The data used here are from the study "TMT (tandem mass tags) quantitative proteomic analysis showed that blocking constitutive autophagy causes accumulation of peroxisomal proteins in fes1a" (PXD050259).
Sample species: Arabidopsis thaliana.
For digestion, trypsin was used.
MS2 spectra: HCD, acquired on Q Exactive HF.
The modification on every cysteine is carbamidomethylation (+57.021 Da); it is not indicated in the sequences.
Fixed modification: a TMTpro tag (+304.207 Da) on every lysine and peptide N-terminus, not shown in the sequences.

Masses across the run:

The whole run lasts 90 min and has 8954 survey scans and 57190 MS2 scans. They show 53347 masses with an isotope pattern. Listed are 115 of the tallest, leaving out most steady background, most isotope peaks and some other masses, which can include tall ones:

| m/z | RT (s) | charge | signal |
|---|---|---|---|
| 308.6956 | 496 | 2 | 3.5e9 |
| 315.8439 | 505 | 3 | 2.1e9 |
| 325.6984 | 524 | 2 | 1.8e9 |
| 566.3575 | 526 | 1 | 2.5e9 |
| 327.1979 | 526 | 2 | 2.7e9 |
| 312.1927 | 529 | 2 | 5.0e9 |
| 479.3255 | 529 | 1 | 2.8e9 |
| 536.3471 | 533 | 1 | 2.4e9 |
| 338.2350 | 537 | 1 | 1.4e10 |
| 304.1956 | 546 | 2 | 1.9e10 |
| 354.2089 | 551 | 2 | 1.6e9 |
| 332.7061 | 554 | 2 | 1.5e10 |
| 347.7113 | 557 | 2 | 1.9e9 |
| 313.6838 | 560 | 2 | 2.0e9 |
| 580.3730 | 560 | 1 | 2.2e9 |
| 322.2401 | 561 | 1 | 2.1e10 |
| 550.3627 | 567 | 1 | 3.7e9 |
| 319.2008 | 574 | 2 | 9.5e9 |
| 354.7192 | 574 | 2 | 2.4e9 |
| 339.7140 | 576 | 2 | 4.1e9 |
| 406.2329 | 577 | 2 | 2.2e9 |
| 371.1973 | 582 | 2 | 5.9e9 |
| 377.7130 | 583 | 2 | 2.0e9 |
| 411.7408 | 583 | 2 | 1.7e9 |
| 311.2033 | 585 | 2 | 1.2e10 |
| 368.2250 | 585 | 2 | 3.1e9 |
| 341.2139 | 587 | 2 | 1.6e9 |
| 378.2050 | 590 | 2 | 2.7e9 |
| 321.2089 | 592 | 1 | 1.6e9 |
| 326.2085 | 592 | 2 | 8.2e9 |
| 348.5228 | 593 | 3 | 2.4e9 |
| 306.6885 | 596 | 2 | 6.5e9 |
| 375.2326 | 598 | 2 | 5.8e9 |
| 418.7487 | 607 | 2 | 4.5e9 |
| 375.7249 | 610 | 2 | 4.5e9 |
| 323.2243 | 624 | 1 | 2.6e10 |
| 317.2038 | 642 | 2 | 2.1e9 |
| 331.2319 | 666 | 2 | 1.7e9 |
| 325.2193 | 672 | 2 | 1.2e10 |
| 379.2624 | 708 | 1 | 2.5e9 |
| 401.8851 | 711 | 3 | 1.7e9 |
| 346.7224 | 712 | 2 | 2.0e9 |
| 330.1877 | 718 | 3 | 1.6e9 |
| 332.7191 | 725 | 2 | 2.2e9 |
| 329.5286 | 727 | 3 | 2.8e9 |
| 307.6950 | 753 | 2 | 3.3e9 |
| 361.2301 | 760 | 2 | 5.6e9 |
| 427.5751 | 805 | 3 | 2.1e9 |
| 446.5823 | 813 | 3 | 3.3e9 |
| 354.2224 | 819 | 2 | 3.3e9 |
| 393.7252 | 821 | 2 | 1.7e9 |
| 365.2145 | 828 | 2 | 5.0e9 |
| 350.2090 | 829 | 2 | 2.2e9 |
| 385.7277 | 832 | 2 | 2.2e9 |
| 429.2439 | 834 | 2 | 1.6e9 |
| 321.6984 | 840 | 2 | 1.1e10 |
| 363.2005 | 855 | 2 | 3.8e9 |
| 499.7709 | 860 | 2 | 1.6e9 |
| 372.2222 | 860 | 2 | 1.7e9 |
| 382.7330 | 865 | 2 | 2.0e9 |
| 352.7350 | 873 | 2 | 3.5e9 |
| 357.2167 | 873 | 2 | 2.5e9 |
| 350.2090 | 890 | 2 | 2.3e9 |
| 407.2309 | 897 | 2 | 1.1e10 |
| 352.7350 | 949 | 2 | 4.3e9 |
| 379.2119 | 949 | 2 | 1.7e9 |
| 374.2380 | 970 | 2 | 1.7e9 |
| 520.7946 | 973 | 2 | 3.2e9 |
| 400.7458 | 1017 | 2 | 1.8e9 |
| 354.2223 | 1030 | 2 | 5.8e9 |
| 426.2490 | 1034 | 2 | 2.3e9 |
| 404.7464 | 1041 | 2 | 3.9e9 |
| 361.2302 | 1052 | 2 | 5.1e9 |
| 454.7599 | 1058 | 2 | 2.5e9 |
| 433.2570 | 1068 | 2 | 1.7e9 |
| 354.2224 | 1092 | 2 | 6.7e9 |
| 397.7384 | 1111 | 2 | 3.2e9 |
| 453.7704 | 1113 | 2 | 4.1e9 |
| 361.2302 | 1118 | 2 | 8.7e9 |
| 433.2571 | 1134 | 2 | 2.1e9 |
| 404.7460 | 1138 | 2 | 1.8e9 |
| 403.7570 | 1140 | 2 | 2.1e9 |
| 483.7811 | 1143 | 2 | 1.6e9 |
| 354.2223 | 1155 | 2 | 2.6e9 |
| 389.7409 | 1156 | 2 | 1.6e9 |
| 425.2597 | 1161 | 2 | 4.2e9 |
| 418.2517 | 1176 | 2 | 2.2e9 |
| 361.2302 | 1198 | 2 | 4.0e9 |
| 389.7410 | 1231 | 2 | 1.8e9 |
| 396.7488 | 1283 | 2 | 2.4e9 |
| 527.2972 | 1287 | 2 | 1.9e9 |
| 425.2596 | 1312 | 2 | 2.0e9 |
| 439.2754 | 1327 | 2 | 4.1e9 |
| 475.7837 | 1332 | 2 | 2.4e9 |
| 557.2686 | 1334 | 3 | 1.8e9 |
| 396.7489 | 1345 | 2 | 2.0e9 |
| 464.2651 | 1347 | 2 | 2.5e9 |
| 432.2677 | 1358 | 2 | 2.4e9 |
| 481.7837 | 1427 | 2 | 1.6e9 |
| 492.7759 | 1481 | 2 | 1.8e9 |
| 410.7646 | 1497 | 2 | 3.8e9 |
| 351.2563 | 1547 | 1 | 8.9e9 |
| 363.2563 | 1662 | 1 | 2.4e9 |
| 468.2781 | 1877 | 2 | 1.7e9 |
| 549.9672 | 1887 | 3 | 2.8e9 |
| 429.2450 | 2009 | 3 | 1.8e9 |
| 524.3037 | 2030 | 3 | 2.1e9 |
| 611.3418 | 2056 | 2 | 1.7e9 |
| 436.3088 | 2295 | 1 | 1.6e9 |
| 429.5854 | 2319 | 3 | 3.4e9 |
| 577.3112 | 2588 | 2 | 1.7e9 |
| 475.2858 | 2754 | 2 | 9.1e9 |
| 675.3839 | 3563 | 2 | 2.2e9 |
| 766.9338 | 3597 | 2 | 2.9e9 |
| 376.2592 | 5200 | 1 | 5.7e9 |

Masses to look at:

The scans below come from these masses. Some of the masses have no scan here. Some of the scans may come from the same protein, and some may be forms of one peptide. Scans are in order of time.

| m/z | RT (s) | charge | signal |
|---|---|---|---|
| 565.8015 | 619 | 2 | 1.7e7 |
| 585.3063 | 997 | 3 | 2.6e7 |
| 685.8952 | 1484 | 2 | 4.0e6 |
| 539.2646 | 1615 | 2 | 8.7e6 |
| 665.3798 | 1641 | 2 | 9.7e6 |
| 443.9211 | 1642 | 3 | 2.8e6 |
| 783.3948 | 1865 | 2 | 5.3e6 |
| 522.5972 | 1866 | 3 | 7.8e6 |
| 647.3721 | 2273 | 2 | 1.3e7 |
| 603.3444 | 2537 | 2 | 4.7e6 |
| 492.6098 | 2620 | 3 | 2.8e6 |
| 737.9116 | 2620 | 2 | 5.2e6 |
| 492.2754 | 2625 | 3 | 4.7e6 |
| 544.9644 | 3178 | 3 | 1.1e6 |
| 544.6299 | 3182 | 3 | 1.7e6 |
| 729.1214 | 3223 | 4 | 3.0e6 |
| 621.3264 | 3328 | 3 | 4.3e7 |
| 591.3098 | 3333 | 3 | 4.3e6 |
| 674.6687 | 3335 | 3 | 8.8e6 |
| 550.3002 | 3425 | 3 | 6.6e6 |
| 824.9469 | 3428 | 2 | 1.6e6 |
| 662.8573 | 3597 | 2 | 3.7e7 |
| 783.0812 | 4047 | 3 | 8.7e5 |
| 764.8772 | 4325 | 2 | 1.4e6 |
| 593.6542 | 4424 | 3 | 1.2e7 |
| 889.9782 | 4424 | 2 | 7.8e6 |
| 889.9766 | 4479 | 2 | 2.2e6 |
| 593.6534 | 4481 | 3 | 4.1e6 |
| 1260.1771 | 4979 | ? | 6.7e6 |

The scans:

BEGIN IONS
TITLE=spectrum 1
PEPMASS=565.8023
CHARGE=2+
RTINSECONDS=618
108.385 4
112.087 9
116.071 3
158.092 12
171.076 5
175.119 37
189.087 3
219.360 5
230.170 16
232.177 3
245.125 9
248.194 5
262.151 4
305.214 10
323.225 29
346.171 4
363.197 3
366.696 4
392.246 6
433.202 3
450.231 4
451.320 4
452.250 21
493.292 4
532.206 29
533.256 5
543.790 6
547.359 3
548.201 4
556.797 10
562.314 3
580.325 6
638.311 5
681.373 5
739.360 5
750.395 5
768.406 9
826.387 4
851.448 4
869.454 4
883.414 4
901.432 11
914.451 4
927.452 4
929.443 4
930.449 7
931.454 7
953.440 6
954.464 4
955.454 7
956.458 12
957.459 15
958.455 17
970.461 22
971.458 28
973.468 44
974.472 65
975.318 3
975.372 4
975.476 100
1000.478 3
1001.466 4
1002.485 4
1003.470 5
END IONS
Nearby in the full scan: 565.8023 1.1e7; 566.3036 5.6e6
Rank 1: STSTSTSR 0.99
Source protein: Probable methyltransferase At1g29790 (CLSC5, Q8RWB7)
Ions assigned: 175.12 (y1+), 158.09 (y1-NH3+), 556.80 (precursor-H2O++), 305.21 (intact tag), 768.41 (b5+), 245.13 (y2-NH3+), 112.09 (imm R-NH3), 580.33 (b3+), 392.25 (b1+), 750.40 (b5-H2O+), 681.37 (b4+), 739.36 (y7+), 638.31 (y6+), 869.45 (b6+), 450.23 (y4+), 262.15 (y2+), 851.45 (b6-H2O+), 346.17 (y3-NH3+), 493.29 (b2+), 433.20 (y4-NH3+), 562.31 (b3-H2O+), 363.20 (y3+)

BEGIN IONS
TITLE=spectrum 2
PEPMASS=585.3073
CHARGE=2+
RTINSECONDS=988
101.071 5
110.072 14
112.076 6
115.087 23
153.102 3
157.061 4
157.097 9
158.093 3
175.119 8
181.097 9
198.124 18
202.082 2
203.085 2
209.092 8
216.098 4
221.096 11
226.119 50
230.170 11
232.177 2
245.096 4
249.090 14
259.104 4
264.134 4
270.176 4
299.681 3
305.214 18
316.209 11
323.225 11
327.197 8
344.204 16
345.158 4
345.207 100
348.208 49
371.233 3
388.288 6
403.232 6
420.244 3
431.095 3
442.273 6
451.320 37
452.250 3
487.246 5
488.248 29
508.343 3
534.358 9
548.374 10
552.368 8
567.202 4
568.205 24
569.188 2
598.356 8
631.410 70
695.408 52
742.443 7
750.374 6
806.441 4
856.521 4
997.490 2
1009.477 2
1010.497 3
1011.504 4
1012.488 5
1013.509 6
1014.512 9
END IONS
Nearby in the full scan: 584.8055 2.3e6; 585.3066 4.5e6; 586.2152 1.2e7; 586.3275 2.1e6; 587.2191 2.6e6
Rank 1: unassigned

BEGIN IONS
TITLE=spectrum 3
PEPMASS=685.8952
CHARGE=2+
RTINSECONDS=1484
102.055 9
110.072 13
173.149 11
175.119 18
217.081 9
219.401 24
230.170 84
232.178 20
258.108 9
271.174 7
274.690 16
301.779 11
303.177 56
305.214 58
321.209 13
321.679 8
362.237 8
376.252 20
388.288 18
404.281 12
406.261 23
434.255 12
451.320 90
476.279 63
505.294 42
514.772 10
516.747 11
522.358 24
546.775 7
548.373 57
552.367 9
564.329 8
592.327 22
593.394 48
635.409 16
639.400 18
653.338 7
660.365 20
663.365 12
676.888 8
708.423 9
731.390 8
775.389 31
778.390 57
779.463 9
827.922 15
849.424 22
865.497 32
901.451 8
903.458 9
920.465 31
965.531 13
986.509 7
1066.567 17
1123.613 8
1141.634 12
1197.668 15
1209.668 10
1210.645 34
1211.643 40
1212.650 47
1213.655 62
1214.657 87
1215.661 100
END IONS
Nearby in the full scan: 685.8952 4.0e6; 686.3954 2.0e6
Rank 1: TGEADAAK 0.99
Source protein: Uncharacterized protein At3g52155, chloroplastic (At3g52155, Q94BY1)
Ions assigned: 451.32 (y1+), 305.21 (intact tag), 778.39 (b5+), 593.39 (y3+), 920.47 (b7+), 522.36 (y2+), 406.26 (b1+), 592.33 (b3+), 849.42 (b6+), 965.53 (y7+), 663.37 (b4+), 708.42 (y4+), 258.11 (GEA internal), 102.06 (imm E), 779.46 (y5+), 676.89 (precursor-H2O++), 564.33 (a3+)

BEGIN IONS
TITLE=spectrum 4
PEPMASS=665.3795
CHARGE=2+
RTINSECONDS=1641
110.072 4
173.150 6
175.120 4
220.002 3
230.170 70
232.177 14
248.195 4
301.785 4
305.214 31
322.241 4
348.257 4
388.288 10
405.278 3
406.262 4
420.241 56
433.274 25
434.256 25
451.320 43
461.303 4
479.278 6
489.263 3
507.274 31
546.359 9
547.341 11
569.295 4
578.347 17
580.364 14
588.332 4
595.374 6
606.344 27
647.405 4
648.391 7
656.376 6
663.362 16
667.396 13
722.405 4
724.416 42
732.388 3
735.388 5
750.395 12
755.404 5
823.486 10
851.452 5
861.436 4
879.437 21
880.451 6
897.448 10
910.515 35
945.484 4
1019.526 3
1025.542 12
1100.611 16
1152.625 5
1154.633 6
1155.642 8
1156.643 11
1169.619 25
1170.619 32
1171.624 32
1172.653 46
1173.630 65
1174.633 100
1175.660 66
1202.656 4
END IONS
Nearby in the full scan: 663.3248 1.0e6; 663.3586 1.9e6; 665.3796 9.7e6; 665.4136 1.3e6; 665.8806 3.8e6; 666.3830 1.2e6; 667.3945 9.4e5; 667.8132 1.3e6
Rank 1: DSVGSEK 0.99
Source protein: hypothetical protein (AT9943_LOCUS15482, A0A7G2EWY0)
Ions assigned: 420.24 (b1+), 451.32 (y1+), 724.42 (y4+), 910.52 (y6+), 305.21 (intact tag), 507.27 (b2+), 606.34 (b3+), 879.44 (b6+), 578.35 (a3+), 663.36 (b4+), 580.36 (y2+), 667.40 (y3+), 750.40 (b5+), 823.49 (y5+), 479.28 (a2+), 656.38 (precursor-H2O++), 588.33 (b3-H2O+), 722.41 (a5+), 489.26 (b2-H2O+), 732.39 (b5-H2O+)

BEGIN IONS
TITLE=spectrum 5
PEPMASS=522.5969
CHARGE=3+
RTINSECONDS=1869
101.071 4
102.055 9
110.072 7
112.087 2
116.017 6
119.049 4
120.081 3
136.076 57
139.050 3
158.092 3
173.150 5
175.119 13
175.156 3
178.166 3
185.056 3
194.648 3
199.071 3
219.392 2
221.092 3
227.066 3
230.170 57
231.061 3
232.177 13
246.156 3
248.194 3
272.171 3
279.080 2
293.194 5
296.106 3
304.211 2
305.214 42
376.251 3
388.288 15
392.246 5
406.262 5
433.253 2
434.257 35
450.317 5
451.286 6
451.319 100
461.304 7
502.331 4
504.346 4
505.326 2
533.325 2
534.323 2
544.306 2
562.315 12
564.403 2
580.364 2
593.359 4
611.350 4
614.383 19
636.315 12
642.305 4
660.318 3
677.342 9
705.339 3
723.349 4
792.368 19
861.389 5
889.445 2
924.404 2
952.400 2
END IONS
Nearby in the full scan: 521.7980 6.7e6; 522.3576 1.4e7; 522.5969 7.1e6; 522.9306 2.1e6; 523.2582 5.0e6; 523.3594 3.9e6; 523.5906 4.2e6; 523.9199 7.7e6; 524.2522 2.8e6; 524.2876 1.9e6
Rank 1: EQDDCYK 0.99
Source protein: 26.5 kDa heat shock protein, mitochondrial (HSP26.5, Q9SSQ8)
Ions assigned: 451.32 (y1+), 136.08 (imm Y), 305.21 (intact tag), 434.26 (b1+), 792.37 (b4+), 614.38 (y2+), 562.32 (b2+), 677.34 (b3+), 102.06 (imm E), 406.26 (a1+), 101.07 (imm Q), 231.06 (DD internal), 660.32 (b3-NH3+), 952.40 (b5+), 924.40 (a5+), 534.32 (a2+), 889.45 (y4+), 544.31 (b2-H2O+)

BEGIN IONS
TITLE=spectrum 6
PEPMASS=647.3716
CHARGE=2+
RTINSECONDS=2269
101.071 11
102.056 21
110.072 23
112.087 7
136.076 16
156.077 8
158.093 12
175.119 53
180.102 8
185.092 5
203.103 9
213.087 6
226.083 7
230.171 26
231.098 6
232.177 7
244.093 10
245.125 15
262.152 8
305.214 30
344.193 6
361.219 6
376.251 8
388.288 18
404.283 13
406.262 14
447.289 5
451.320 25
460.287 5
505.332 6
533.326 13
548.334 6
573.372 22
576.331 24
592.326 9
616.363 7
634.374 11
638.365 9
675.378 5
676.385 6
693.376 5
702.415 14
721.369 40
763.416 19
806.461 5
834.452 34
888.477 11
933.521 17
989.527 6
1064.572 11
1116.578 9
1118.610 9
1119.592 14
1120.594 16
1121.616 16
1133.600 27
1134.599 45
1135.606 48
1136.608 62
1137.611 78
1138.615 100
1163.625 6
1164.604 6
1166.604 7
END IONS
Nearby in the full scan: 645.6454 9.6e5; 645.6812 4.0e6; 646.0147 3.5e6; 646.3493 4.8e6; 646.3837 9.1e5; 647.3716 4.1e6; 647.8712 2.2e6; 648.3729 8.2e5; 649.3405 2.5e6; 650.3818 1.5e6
Rank 1: TGEEIVVSR 0.99
Source protein: Serine/threonine-protein phosphatase (AT9943_LOCUS11533, A0A7G2EP35)
Ions assigned: 175.12 (y1+), 721.37 (b4+), 834.45 (b5+), 305.21 (intact tag), 573.37 (y5+), 102.06 (imm E), 933.52 (b6+), 245.13 (y2-NH3+), 406.26 (b1+), 702.42 (y6+), 158.09 (y1-NH3+), 888.48 (y8+), 592.33 (b3+), 638.37 (precursor-H2O++), 262.15 (y2+), 112.09 (imm R-NH3), 361.22 (y3+), 344.19 (y3-NH3+), 460.29 (y4+), 806.46 (a5+), 693.38 (a4+)

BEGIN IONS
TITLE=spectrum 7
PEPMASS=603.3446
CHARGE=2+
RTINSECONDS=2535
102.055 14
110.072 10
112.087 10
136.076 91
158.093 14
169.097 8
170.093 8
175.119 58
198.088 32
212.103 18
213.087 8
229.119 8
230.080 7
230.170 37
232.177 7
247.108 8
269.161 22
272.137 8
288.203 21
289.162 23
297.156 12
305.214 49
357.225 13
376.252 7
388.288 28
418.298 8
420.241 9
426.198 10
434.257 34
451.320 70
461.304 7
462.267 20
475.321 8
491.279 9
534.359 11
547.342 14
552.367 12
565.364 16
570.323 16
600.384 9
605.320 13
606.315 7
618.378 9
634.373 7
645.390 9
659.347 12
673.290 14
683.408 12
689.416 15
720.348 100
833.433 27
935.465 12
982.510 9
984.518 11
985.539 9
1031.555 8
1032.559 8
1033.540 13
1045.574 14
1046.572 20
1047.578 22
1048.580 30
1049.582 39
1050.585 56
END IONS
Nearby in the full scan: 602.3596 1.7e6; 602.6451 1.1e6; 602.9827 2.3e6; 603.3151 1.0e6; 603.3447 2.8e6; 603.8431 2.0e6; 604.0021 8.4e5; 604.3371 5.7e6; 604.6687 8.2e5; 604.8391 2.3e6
Rank 1: LEAAVENR 0.80
Source protein: Endo-1,4-beta-xylanase 2 (XYN2, O80596), if the peptide is right
Ions assigned: 175.12 (y1+), 305.21 (intact tag), 289.16 (y2+), 689.42 (b4+), 102.06 (imm E), 547.34 (b2+), 158.09 (y1-NH3+), 659.35 (y6+), 112.09 (imm R-NH3), 618.38 (b3+), 418.30 (b1+), 272.14 (y2-NH3+)

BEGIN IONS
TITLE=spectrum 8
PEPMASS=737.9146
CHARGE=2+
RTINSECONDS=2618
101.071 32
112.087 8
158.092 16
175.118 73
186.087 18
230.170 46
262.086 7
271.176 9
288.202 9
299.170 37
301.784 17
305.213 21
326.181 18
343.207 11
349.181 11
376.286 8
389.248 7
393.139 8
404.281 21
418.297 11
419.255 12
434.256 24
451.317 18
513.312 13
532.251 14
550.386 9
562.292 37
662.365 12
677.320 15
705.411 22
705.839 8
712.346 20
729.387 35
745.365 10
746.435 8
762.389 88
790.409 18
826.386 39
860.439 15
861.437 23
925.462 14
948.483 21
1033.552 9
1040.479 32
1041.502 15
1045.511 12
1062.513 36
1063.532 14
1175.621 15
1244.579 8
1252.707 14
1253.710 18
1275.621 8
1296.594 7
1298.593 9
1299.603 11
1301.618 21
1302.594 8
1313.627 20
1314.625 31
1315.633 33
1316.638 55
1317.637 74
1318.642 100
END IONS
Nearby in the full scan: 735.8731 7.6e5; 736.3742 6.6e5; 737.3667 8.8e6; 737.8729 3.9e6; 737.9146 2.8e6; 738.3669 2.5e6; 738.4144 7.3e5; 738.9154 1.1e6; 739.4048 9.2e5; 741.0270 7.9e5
Rank 1: NLVDSEAVPAR 0.90
Source protein: hypothetical protein (AT9943_LOCUS15482, A0A7G2EWY0)
Ions assigned: 175.12 (y1+), 729.39 (y7+), 305.21 (intact tag), 326.18 (y3-NH3+), 158.09 (y1-NH3+), 513.31 (y5+), 419.26 (b1+), 343.21 (y3+), 1033.55 (b7+), 746.44 (b4+), 112.09 (imm R-NH3)
Probable co-eluting peptide: EYDNVCTLR (2+, m/z 737.37): 288.20 (y2+), 389.25 (y3+), 712.35 (b3+), 762.39 (y6+), 826.39 (b4+), 925.46 (b5+), 1040.48 (y8+)

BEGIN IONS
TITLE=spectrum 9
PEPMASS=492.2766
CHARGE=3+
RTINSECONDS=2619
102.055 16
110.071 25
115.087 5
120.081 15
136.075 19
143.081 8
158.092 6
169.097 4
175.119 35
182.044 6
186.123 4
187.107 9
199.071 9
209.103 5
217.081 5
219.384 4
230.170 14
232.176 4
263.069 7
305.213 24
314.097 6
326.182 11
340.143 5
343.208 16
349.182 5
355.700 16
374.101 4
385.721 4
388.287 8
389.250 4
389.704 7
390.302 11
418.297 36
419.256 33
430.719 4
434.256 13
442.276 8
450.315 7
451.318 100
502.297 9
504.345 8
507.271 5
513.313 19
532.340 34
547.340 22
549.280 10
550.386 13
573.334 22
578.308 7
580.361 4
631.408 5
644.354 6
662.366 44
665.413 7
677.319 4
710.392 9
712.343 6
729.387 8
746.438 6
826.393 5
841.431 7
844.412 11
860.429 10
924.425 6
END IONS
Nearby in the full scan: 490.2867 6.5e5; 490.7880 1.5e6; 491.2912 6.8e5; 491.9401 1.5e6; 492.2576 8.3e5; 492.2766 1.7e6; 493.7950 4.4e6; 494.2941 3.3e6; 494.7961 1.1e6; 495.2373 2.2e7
The same neutral mass as scan 8, in a different charge state and at about the same time. The peaks in common include that scan's b1+, b4+, y1+, y3+, y5+ and y7+.
Rank 1: NLVDSEAVPAR 0.99
Source protein: hypothetical protein (AT9943_LOCUS15482, A0A7G2EWY0)
Ions assigned: 175.12 (y1+), 532.34 (b2+), 419.26 (b1+), 305.21 (intact tag), 513.31 (y5+), 102.06 (imm E), 343.21 (y3+), 326.18 (y3-NH3+), 844.41 (y8+), 504.35 (a2+), 729.39 (y7+), 442.28 (y4+), 158.09 (y1-NH3+), 746.44 (b4+), 631.41 (b3+)

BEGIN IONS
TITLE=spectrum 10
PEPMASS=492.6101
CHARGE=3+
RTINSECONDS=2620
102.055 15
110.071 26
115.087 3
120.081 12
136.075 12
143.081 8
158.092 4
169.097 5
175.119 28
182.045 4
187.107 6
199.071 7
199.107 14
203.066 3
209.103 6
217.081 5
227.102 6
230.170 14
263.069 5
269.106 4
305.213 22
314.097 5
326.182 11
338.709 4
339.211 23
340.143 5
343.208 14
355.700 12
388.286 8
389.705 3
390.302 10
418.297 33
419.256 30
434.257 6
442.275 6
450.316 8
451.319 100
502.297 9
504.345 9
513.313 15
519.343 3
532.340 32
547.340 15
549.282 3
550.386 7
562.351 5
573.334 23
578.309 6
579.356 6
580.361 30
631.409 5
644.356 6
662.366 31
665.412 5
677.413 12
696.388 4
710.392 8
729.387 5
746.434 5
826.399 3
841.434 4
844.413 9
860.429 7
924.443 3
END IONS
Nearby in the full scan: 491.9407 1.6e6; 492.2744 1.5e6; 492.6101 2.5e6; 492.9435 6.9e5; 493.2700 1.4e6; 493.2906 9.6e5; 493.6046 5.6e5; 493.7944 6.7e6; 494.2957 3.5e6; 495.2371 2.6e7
Rank 1: NLVDSEAVPAR as its M+1 isotope 0.99
Source protein: hypothetical protein (AT9943_LOCUS15482, A0A7G2EWY0)
Ions assigned: 532.34 (b2+), 419.26 (b1+), 175.12 (y1+), 305.21 (intact tag), 513.31 (y5+), 102.06 (imm E), 343.21 (y3+), 326.18 (y3-NH3+), 844.41 (y8+), 504.35 (a2+), 442.28 (y4+), 729.39 (y7+), 746.43 (b4+), 631.41 (b3+), 158.09 (y1-NH3+), 826.40 (y8-H2O+)

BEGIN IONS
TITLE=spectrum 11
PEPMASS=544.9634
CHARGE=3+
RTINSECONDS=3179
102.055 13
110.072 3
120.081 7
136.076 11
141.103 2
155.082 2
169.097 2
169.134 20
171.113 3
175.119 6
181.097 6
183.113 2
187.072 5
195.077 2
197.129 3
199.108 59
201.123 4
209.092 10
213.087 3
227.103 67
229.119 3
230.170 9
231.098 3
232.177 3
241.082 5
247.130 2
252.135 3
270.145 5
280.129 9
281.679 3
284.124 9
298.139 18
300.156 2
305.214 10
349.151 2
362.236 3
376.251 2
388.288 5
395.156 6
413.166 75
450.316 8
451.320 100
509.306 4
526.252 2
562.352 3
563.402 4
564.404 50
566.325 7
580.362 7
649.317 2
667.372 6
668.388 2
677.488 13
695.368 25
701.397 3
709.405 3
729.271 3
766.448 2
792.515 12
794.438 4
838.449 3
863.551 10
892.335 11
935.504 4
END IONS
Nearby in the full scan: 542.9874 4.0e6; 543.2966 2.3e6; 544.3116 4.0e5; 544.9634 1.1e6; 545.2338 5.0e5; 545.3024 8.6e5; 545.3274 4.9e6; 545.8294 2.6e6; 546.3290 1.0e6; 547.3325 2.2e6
Rank 1: GFGEVEEEK as its M+1 isotope 0.99
Source protein: hypothetical protein (AT9943_LOCUS15482, A0A7G2EWY0)
Ions assigned: 451.32 (y1+), 695.37 (b4+), 102.06 (imm E), 305.21 (intact tag), 120.08 (imm F), 566.33 (b3+), 580.36 (y2+), 667.37 (a4+), 794.44 (b5+), 509.31 (b2+), 709.41 (y3+), 362.24 (b1+), 562.35 (y2-H2O+), 838.45 (y4+), 281.68 (y2-H2O++)

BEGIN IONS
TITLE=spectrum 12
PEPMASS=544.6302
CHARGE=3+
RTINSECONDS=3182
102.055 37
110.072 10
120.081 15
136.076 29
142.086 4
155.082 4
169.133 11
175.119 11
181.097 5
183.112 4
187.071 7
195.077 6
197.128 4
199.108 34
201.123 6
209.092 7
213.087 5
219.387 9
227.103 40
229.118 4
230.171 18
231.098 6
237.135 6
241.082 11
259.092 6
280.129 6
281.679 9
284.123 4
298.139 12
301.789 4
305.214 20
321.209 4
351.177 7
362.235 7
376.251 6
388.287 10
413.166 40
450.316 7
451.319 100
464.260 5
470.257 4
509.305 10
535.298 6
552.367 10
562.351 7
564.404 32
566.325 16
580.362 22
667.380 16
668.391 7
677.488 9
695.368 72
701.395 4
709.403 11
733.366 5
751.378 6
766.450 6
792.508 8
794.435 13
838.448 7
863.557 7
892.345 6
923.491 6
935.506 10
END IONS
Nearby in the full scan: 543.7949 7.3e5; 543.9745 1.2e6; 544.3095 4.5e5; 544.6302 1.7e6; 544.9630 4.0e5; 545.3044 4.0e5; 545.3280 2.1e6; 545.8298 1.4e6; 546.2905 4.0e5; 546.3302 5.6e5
Rank 1: GFGEVEEEK 0.99
Source protein: hypothetical protein (AT9943_LOCUS15482, A0A7G2EWY0)
Ions assigned: 451.32 (y1+), 695.37 (b4+), 102.06 (imm E), 580.36 (y2+), 305.21 (intact tag), 566.33 (b3+), 120.08 (imm F), 794.44 (b5+), 709.40 (y3+), 509.31 (b2+), 281.68 (y2-H2O++), 838.45 (y4+), 362.24 (b1+), 562.35 (y2-H2O+)

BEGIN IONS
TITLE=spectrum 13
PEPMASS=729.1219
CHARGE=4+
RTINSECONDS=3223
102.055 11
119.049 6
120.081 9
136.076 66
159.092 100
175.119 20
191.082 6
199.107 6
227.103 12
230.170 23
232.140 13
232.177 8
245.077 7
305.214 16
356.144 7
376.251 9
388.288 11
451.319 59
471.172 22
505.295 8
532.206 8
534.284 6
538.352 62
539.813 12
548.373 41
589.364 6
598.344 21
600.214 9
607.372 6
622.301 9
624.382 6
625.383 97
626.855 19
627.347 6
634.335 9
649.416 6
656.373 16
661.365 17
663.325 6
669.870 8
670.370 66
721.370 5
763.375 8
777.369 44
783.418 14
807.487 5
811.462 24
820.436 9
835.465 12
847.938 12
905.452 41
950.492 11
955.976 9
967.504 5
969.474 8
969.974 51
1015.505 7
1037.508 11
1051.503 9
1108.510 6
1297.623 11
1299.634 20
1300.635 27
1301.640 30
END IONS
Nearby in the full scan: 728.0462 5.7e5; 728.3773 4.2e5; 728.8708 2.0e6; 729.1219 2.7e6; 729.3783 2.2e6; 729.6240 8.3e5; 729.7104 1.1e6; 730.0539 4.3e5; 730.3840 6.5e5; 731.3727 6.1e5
Rank 1: AEEEKGSPEEDEYWSSK as its M+1 isotope 0.99
Source protein: 26.5 kDa heat shock protein, mitochondrial (HSP26.5, Q9SSQ8)
Ions assigned: 159.09 (imm W), 625.38 (y3+), 136.08 (imm Y), 670.37 (b7++), 538.35 (y2+), 451.32 (y1+), 969.97 (b12++), 905.45 (b11++), 811.46 (y4+), 471.17 (PEED internal), 598.34 (b5++), 626.86 (b6++), 661.37 (b7-H2O++), 305.21 (intact tag), 783.42 (b9++), 847.94 (b10++), 227.10 (PE internal), 102.06 (imm E), 376.25 (b1+), 600.21 (PEEDE internal), 1051.50 (b13++), 634.34 (b3+), 820.44 (EEEK internal), 763.38 (b4+), 505.30 (b2+), 356.14 (PEE internal), 245.08 (ED internal), 199.11 (PE-CO internal), 607.37 (y3-H2O+)

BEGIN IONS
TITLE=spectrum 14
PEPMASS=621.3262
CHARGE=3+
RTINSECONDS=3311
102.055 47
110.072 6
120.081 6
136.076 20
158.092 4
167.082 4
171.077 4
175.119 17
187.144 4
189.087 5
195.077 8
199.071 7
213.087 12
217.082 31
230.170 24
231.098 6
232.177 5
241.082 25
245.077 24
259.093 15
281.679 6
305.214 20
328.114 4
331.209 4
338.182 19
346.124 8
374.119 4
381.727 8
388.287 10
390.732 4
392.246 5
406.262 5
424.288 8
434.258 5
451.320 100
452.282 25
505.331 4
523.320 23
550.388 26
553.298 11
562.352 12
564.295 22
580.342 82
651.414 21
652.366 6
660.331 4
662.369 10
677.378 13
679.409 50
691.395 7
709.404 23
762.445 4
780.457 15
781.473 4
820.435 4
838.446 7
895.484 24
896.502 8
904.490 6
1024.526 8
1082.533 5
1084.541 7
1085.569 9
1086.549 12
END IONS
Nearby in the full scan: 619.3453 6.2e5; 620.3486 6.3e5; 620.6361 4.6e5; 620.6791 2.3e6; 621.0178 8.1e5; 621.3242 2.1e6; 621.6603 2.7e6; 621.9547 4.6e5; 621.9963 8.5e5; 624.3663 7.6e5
Rank 1: FAGVTDEEEEK 0.99
Source protein: Tocopherol O-methyltransferase, chloroplastic (VTE4, Q9ZSK1)
Ions assigned: 451.32 (y1+), 580.34 (b3+), 679.41 (b4+), 102.06 (imm E), 217.08 (TD internal), 452.28 (b1+), 241.08 (EE-H2O internal), 245.08 (DE internal), 895.48 (b6+), 709.40 (y3+), 523.32 (b2+), 651.41 (a4+), 305.21 (intact tag), 259.09 (EE internal), 780.46 (b5+), 562.35 (y2-H2O+), 424.29 (a1+), 1024.53 (b7+), 346.12 (TDE internal), 838.45 (y4+), 691.40 (y3-H2O+), 199.07 (TD-H2O internal), 281.68 (y2-H2O++), 120.08 (imm F), 231.10 (EE-CO internal), 189.09 (TD-CO internal), 328.11 (TDE-H2O internal), 820.44 (y4-H2O+), 762.45 (b5-H2O+), 374.12 (DEE internal)

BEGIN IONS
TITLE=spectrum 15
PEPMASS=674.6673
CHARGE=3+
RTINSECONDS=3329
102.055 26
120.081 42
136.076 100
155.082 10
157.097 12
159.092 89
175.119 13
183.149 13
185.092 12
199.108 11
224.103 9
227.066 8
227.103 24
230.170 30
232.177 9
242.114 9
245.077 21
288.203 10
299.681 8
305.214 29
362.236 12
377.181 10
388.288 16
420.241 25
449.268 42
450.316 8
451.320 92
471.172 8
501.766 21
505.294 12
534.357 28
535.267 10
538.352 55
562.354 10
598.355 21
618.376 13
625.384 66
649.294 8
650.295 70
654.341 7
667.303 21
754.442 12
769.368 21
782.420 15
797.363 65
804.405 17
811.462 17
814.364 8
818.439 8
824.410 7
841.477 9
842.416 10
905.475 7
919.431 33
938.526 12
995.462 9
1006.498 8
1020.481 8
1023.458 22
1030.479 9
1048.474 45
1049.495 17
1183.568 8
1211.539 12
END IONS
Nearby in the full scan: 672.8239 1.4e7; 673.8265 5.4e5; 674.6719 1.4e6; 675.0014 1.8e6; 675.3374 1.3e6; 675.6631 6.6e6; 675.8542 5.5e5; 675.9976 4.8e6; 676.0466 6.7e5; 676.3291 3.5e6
Rank 1: GSPEEDEYWSSK 0.99
Source protein: 26.5 kDa heat shock protein, mitochondrial (HSP26.5, Q9SSQ8)
Ions assigned: 136.08 (imm Y), 451.32 (y1+), 159.09 (imm W), 625.38 (y3+), 538.35 (y2+), 1048.47 (b7+), 449.27 (b2+), 919.43 (b6+), 305.21 (intact tag), 102.06 (imm E), 227.10 (PE internal), 245.08 (ED internal), 811.46 (y4+), 804.41 (b5+), 157.10 (SP-CO internal), 185.09 (SP internal), 362.24 (b1+), 1211.54 (b8+), 199.11 (PE-CO internal), 227.07 (ED-H2O internal), 471.17 (PEED internal), 1020.48 (a7+)
Probable co-eluting peptide: GYESTMGPIDESK (3+, m/z 674.69): 654.34 (b3+), 782.42 (y4+), 842.42 (b5+), 1030.48 (b7+)

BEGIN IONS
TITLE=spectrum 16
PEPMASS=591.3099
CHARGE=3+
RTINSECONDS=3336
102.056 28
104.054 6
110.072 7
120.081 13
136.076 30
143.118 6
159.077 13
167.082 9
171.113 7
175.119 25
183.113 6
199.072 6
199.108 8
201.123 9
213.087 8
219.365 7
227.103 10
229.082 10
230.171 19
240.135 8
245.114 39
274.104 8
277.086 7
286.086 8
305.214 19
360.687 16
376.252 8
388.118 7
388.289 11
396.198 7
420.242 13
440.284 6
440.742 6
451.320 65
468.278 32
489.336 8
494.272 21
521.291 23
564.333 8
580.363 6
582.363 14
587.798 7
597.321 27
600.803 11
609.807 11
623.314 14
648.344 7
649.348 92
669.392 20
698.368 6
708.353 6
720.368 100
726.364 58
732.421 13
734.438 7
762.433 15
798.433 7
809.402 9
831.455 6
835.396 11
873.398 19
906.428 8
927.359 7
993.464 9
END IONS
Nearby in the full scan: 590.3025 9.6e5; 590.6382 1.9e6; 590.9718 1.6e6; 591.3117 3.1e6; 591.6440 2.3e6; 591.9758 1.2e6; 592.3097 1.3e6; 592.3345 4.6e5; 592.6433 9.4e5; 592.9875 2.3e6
Rank 1: unidentified

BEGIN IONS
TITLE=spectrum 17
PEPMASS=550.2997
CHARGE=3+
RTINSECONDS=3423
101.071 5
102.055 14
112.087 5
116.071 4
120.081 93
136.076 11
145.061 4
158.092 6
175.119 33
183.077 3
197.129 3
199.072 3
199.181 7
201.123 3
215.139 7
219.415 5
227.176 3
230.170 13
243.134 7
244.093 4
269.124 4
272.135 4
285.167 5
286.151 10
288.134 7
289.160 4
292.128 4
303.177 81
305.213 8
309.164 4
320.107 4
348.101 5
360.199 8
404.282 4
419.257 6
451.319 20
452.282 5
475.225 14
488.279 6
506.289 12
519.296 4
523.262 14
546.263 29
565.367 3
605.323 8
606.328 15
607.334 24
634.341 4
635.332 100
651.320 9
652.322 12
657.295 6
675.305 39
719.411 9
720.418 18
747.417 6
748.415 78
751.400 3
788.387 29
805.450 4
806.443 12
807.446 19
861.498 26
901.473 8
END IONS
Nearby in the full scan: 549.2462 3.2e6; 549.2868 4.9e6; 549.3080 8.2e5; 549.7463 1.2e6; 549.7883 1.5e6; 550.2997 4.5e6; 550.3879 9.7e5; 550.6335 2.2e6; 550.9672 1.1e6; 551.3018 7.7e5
Rank 1: GGSELLIEAGDQR 0.99
Source protein: ATPase GET3D, chloroplastic (GET3D, Q6DYE4)
Ions assigned: 635.33 (b4+), 303.18 (y2+), 748.42 (b5+), 675.31 (y6+), 175.12 (y1+), 546.26 (y5+), 788.39 (y7+), 861.50 (b6+), 607.33 (a4+), 720.42 (a5+), 475.23 (y4+), 102.06 (imm E), 506.29 (b3+), 286.15 (y2-NH3+), 305.21 (intact tag), 901.47 (y8+), 199.18 (LL-CO internal), 243.13 (EL internal), 215.14 (EL-CO internal), 158.09 (y1-NH3+), 657.30 (y6-H2O+), 488.28 (b3-H2O+), 419.26 (b2+), 285.17 (y2-H2O+), 101.07 (imm Q), 112.09 (imm R-NH3), 145.06 (GS internal), 244.09 (DQ internal), 227.18 (LL internal)

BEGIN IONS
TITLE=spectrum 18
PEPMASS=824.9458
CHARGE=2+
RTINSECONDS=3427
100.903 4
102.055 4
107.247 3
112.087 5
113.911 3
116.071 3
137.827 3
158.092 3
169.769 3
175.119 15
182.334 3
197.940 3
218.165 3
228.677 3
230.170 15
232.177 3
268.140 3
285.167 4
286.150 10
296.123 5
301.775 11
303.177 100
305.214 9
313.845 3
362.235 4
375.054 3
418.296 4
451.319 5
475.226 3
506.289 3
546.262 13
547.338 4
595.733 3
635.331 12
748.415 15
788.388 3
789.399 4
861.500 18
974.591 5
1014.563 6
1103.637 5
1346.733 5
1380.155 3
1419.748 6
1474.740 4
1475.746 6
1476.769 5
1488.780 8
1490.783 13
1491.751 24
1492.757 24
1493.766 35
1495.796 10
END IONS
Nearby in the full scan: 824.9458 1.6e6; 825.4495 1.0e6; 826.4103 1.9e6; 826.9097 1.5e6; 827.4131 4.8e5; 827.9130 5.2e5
Same neutral mass as scan 17, at another charge and at about the same time. The peaks in common include that scan's b4+, b5+, b6+, y1+, y2+, y4+, y5+ and y7+.
Rank 1: GGSELLIEAGDQR 0.99
Source protein: ATPase GET3D, chloroplastic (GET3D, Q6DYE4)
Ions assigned: 303.18 (y2+), 861.50 (b6+), 748.42 (b5+), 175.12 (y1+), 546.26 (y5+), 635.33 (b4+), 286.15 (y2-NH3+), 305.21 (intact tag), 1014.56 (y9+), 974.59 (b7+), 112.09 (imm R-NH3), 362.24 (b1+), 285.17 (y2-H2O+), 102.06 (imm E), 788.39 (y7+), 506.29 (b3+), 475.23 (y4+), 158.09 (y1-NH3+)

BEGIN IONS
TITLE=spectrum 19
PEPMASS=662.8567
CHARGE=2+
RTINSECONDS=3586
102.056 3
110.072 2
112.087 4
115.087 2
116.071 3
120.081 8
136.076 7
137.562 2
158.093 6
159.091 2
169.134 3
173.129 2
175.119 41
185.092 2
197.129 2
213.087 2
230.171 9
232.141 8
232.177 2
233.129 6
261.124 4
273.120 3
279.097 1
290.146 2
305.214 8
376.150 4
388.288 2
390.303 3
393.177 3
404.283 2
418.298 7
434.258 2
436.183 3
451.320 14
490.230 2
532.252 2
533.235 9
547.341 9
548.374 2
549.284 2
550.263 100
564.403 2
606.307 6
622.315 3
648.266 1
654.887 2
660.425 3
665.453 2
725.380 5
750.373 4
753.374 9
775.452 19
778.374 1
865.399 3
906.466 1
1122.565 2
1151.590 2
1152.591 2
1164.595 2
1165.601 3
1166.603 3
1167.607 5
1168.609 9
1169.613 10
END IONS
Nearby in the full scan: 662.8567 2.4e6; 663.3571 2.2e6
Rank 1: LEIDPYDR 0.99
Source protein: Photosystem I assembly protein Ycf3 (ycf3, P61843)
Ions assigned: 550.26 (y4+), 175.12 (y1+), 775.45 (b4+), 533.24 (y4-NH3+), 547.34 (b2+), 305.21 (intact tag), 136.08 (imm Y), 418.30 (b1+), 233.13 (PY-CO internal), 158.09 (y1-NH3+), 376.15 (DPY internal), 112.09 (imm R-NH3), 261.12 (PY internal), 102.06 (imm E), 273.12 (y2-NH3+), 436.18 (y3-NH3+), 660.43 (b3+), 390.30 (a1+), 532.25 (y4-H2O+), 213.09 (DP internal), 290.15 (y2+), 185.09 (DP-CO internal), 648.27 (y5-NH3+), 778.37 (y6+), 279.10 (YD internal)

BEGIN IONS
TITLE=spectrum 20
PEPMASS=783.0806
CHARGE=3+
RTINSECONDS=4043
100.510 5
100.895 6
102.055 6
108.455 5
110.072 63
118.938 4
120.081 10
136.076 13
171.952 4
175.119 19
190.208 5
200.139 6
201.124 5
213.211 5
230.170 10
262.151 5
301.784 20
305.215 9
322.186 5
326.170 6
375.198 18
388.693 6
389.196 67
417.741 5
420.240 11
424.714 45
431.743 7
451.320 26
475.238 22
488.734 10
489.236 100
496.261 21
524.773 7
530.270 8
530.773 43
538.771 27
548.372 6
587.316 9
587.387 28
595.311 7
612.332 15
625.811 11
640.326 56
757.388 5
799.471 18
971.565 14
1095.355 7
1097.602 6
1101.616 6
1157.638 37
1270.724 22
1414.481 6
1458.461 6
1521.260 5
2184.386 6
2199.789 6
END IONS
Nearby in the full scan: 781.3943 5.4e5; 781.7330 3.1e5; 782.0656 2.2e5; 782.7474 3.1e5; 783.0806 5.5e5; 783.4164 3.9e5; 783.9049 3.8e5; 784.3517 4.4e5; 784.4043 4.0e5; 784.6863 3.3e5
Rank 1: DGYHAEVIGEATPDILVSR as its M+1 isotope 0.99
Source protein: hypothetical protein (AT9943_LOCUS15482, A0A7G2EWY0)
Ions assigned: 489.24 (b6++), 389.20 (b4++), 110.07 (imm H), 640.33 (b3+), 424.71 (b5++), 587.39 (y5+), 538.77 (b7++), 175.12 (y1+), 799.47 (y7+), 612.33 (a3+), 136.08 (imm Y), 420.24 (b1+), 305.22 (intact tag), 595.31 (b8++), 102.06 (imm E), 326.17 (PDI internal), 262.15 (y2+)

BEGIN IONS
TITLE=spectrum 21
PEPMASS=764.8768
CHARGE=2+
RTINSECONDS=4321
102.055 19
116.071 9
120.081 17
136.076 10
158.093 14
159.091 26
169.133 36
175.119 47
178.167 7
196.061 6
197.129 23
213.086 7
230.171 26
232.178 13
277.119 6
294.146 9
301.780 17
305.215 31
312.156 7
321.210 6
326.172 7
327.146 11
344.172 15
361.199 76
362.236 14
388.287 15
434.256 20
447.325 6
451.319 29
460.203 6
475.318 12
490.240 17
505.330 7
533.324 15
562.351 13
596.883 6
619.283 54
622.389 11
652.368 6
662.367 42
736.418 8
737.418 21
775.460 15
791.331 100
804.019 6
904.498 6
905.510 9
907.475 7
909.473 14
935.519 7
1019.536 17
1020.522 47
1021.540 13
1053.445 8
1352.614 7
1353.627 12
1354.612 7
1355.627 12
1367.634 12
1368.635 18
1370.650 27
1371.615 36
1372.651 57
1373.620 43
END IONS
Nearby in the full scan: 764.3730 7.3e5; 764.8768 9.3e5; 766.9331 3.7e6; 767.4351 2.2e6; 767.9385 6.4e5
Rank 1: GIFDGDEEWR as its M+1 isotope 0.99
Source protein: Serine/threonine-protein phosphatase (AT9943_LOCUS11533, A0A7G2EP35)
Ions assigned: 791.33 (y6+), 361.20 (y2+), 619.28 (y4+), 175.12 (y1+), 305.22 (intact tag), 159.09 (imm W), 737.42 (b4+), 102.06 (imm E), 120.08 (imm F), 490.24 (y3+), 344.17 (y2-NH3+), 158.09 (y1-NH3+), 362.24 (b1+), 475.32 (b2+), 1353.63 (b9+), 622.39 (b3+), 447.33 (a2+)

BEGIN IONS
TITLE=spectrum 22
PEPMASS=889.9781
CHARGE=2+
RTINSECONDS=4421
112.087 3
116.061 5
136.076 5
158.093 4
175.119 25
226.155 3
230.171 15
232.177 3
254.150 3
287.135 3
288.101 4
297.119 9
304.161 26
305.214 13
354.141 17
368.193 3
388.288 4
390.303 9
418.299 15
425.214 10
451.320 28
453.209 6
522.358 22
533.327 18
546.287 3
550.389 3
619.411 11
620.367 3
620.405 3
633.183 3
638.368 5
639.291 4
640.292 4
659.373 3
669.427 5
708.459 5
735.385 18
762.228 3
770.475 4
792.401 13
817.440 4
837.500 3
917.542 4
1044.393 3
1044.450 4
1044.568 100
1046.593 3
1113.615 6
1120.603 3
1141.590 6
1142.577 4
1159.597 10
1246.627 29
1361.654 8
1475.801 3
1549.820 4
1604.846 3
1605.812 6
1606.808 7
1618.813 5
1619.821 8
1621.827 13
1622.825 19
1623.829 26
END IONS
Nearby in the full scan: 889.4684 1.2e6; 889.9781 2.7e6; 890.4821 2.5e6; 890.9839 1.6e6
Rank 1: IDSN(deam)GVASALLEER 0.99
Source protein: Serine/threonine-protein phosphatase (AT9943_LOCUS11533, A0A7G2EP35)
Ions assigned: 1044.57 (y10+), 1246.63 (y12+), 304.16 (y2+), 175.12 (y1+), 533.33 (b2+), 735.39 (b4+), 418.30 (b1+), 305.21 (intact tag), 792.40 (b5+), 1159.60 (y11+), 390.30 (a1+), 1361.65 (y13+), 1141.59 (y11-H2O+), 158.09 (y1-NH3+), 1142.58 (y11-NH3+), 817.44 (y7+), 287.14 (y2-NH3+), 1475.80 (b12+), 546.29 (y4+), 112.09 (imm R-NH3), 659.37 (y5+), 1604.85 (b13+)

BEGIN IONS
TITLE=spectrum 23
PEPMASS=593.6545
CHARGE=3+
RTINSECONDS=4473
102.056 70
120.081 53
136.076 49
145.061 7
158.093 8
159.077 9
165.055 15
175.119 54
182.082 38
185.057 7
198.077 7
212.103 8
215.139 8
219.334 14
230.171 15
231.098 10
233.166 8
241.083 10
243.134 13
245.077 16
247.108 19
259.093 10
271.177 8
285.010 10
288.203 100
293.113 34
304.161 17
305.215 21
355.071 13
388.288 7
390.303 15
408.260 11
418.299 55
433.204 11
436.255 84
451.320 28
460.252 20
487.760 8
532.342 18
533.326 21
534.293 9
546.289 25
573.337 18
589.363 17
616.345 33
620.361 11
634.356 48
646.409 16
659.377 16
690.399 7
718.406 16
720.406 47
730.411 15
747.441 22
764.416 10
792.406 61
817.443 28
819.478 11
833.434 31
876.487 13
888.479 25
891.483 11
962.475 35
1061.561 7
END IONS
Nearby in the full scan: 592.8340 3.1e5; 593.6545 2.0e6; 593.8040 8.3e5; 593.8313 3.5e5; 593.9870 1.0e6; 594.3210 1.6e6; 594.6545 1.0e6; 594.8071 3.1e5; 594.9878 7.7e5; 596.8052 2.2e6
Same neutral mass as scan 22, in a different charge state. Recurring here: scan 22's b1+, b2+, b5+, y1+, y2+, y4+, y5+ and y7+.
Rank 1: IDSN(deam)GVASALLEER 0.95
Source protein: Serine/threonine-protein phosphatase (AT9943_LOCUS11533, A0A7G2EP35)
Ions assigned: 102.06 (imm E), 792.41 (b5+), 418.30 (b1+), 175.12 (y1+), 817.44 (y7+), 888.48 (y8+), 546.29 (y4+), 305.22 (intact tag), 533.33 (b2+), 304.16 (y2+), 659.38 (y5+), 390.30 (a1+), 730.41 (y6+), 620.36 (b3+), 433.20 (y3+), 891.48 (b6+), 764.42 (a5+), 158.09 (y1-NH3+)

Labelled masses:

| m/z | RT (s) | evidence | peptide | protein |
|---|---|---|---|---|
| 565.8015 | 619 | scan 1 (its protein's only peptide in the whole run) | STSTSTSR | CLSC5 (rests on one peptide) |
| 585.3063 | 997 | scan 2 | unknown | - |
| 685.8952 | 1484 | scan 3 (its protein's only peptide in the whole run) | TGEADAAK | At3g52155 (rests on one peptide) |
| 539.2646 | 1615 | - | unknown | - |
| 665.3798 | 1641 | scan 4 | DSVGSEK | hypothetical protein (A0A7G2EWY0) |
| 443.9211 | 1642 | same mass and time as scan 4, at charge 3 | DSVGSEK | hypothetical protein (A0A7G2EWY0) |
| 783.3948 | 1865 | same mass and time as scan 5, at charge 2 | EQDDCYK | HSP26.5 |
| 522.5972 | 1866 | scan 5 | EQDDCYK | HSP26.5 |
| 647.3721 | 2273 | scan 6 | TGEEIVVSR | Serine/threonine-protein phosphatase (A0A7G2EP35) |
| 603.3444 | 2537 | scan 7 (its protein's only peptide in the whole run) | LEAAVENR (uncertain) | XYN2, if the peptide is right (rests on one peptide) |
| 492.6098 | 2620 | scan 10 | NLVDSEAVPAR as its M+1 isotope | hypothetical protein (A0A7G2EWY0) |
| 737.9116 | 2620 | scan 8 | NLVDSEAVPAR | hypothetical protein (A0A7G2EWY0) |
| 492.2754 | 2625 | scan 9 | NLVDSEAVPAR | hypothetical protein (A0A7G2EWY0) |
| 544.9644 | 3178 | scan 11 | GFGEVEEEK as its M+1 isotope | hypothetical protein (A0A7G2EWY0) |
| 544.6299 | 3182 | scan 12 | GFGEVEEEK | hypothetical protein (A0A7G2EWY0) |
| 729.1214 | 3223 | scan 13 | AEEEKGSPEEDEYWSSK as its M+1 isotope | HSP26.5 |
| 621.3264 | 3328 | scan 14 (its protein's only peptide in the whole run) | FAGVTDEEEEK | VTE4 (rests on one peptide) |
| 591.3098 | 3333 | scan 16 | unknown | - |
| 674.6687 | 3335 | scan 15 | GSPEEDEYWSSK | HSP26.5 |
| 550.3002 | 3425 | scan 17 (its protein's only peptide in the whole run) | GGSELLIEAGDQR | GET3D (rests on one peptide) |
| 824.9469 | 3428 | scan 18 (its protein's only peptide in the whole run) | GGSELLIEAGDQR | GET3D (rests on one peptide) |
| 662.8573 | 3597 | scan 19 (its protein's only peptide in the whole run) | LEIDPYDR | ycf3 (rests on one peptide) |
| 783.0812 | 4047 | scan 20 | DGYHAEVIGEATPDILVSR as its M+1 isotope | hypothetical protein (A0A7G2EWY0) |
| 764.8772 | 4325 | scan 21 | GIFDGDEEWR as its M+1 isotope | Serine/threonine-protein phosphatase (A0A7G2EP35) |
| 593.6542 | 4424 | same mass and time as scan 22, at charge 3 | IDSN(deam)GVASALLEER | Serine/threonine-protein phosphatase (A0A7G2EP35) |
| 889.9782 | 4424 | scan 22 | IDSN(deam)GVASALLEER | Serine/threonine-protein phosphatase (A0A7G2EP35) |
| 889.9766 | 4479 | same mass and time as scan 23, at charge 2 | IDSN(deam)GVASALLEER | Serine/threonine-protein phosphatase (A0A7G2EP35) |
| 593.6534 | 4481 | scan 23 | IDSN(deam)GVASALLEER | Serine/threonine-protein phosphatase (A0A7G2EP35) |
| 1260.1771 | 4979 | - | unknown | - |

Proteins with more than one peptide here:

- Scans 4, 8, 9, 10, 11, 12 and 20: 4 peptides of hypothetical protein (AT9943_LOCUS15482, A0A7G2EWY0). These scans cover residues 236-244, 280-290, 486-492 and 767-785 of its 875 residues.
- Scans 5, 13 and 15: 3 peptides of 26.5 kDa heat shock protein, mitochondrial (HSP26.5, Q9SSQ8). These scans cover residues 131-137 and 167-183 of its 232 residues.
- Scans 6, 21, 22 and 23: 3 peptides of Serine/threonine-protein phosphatase (AT9943_LOCUS11533, A0A7G2EP35). These scans cover residues 557-566, 585-593 and 1108-1121 of its 1150 residues.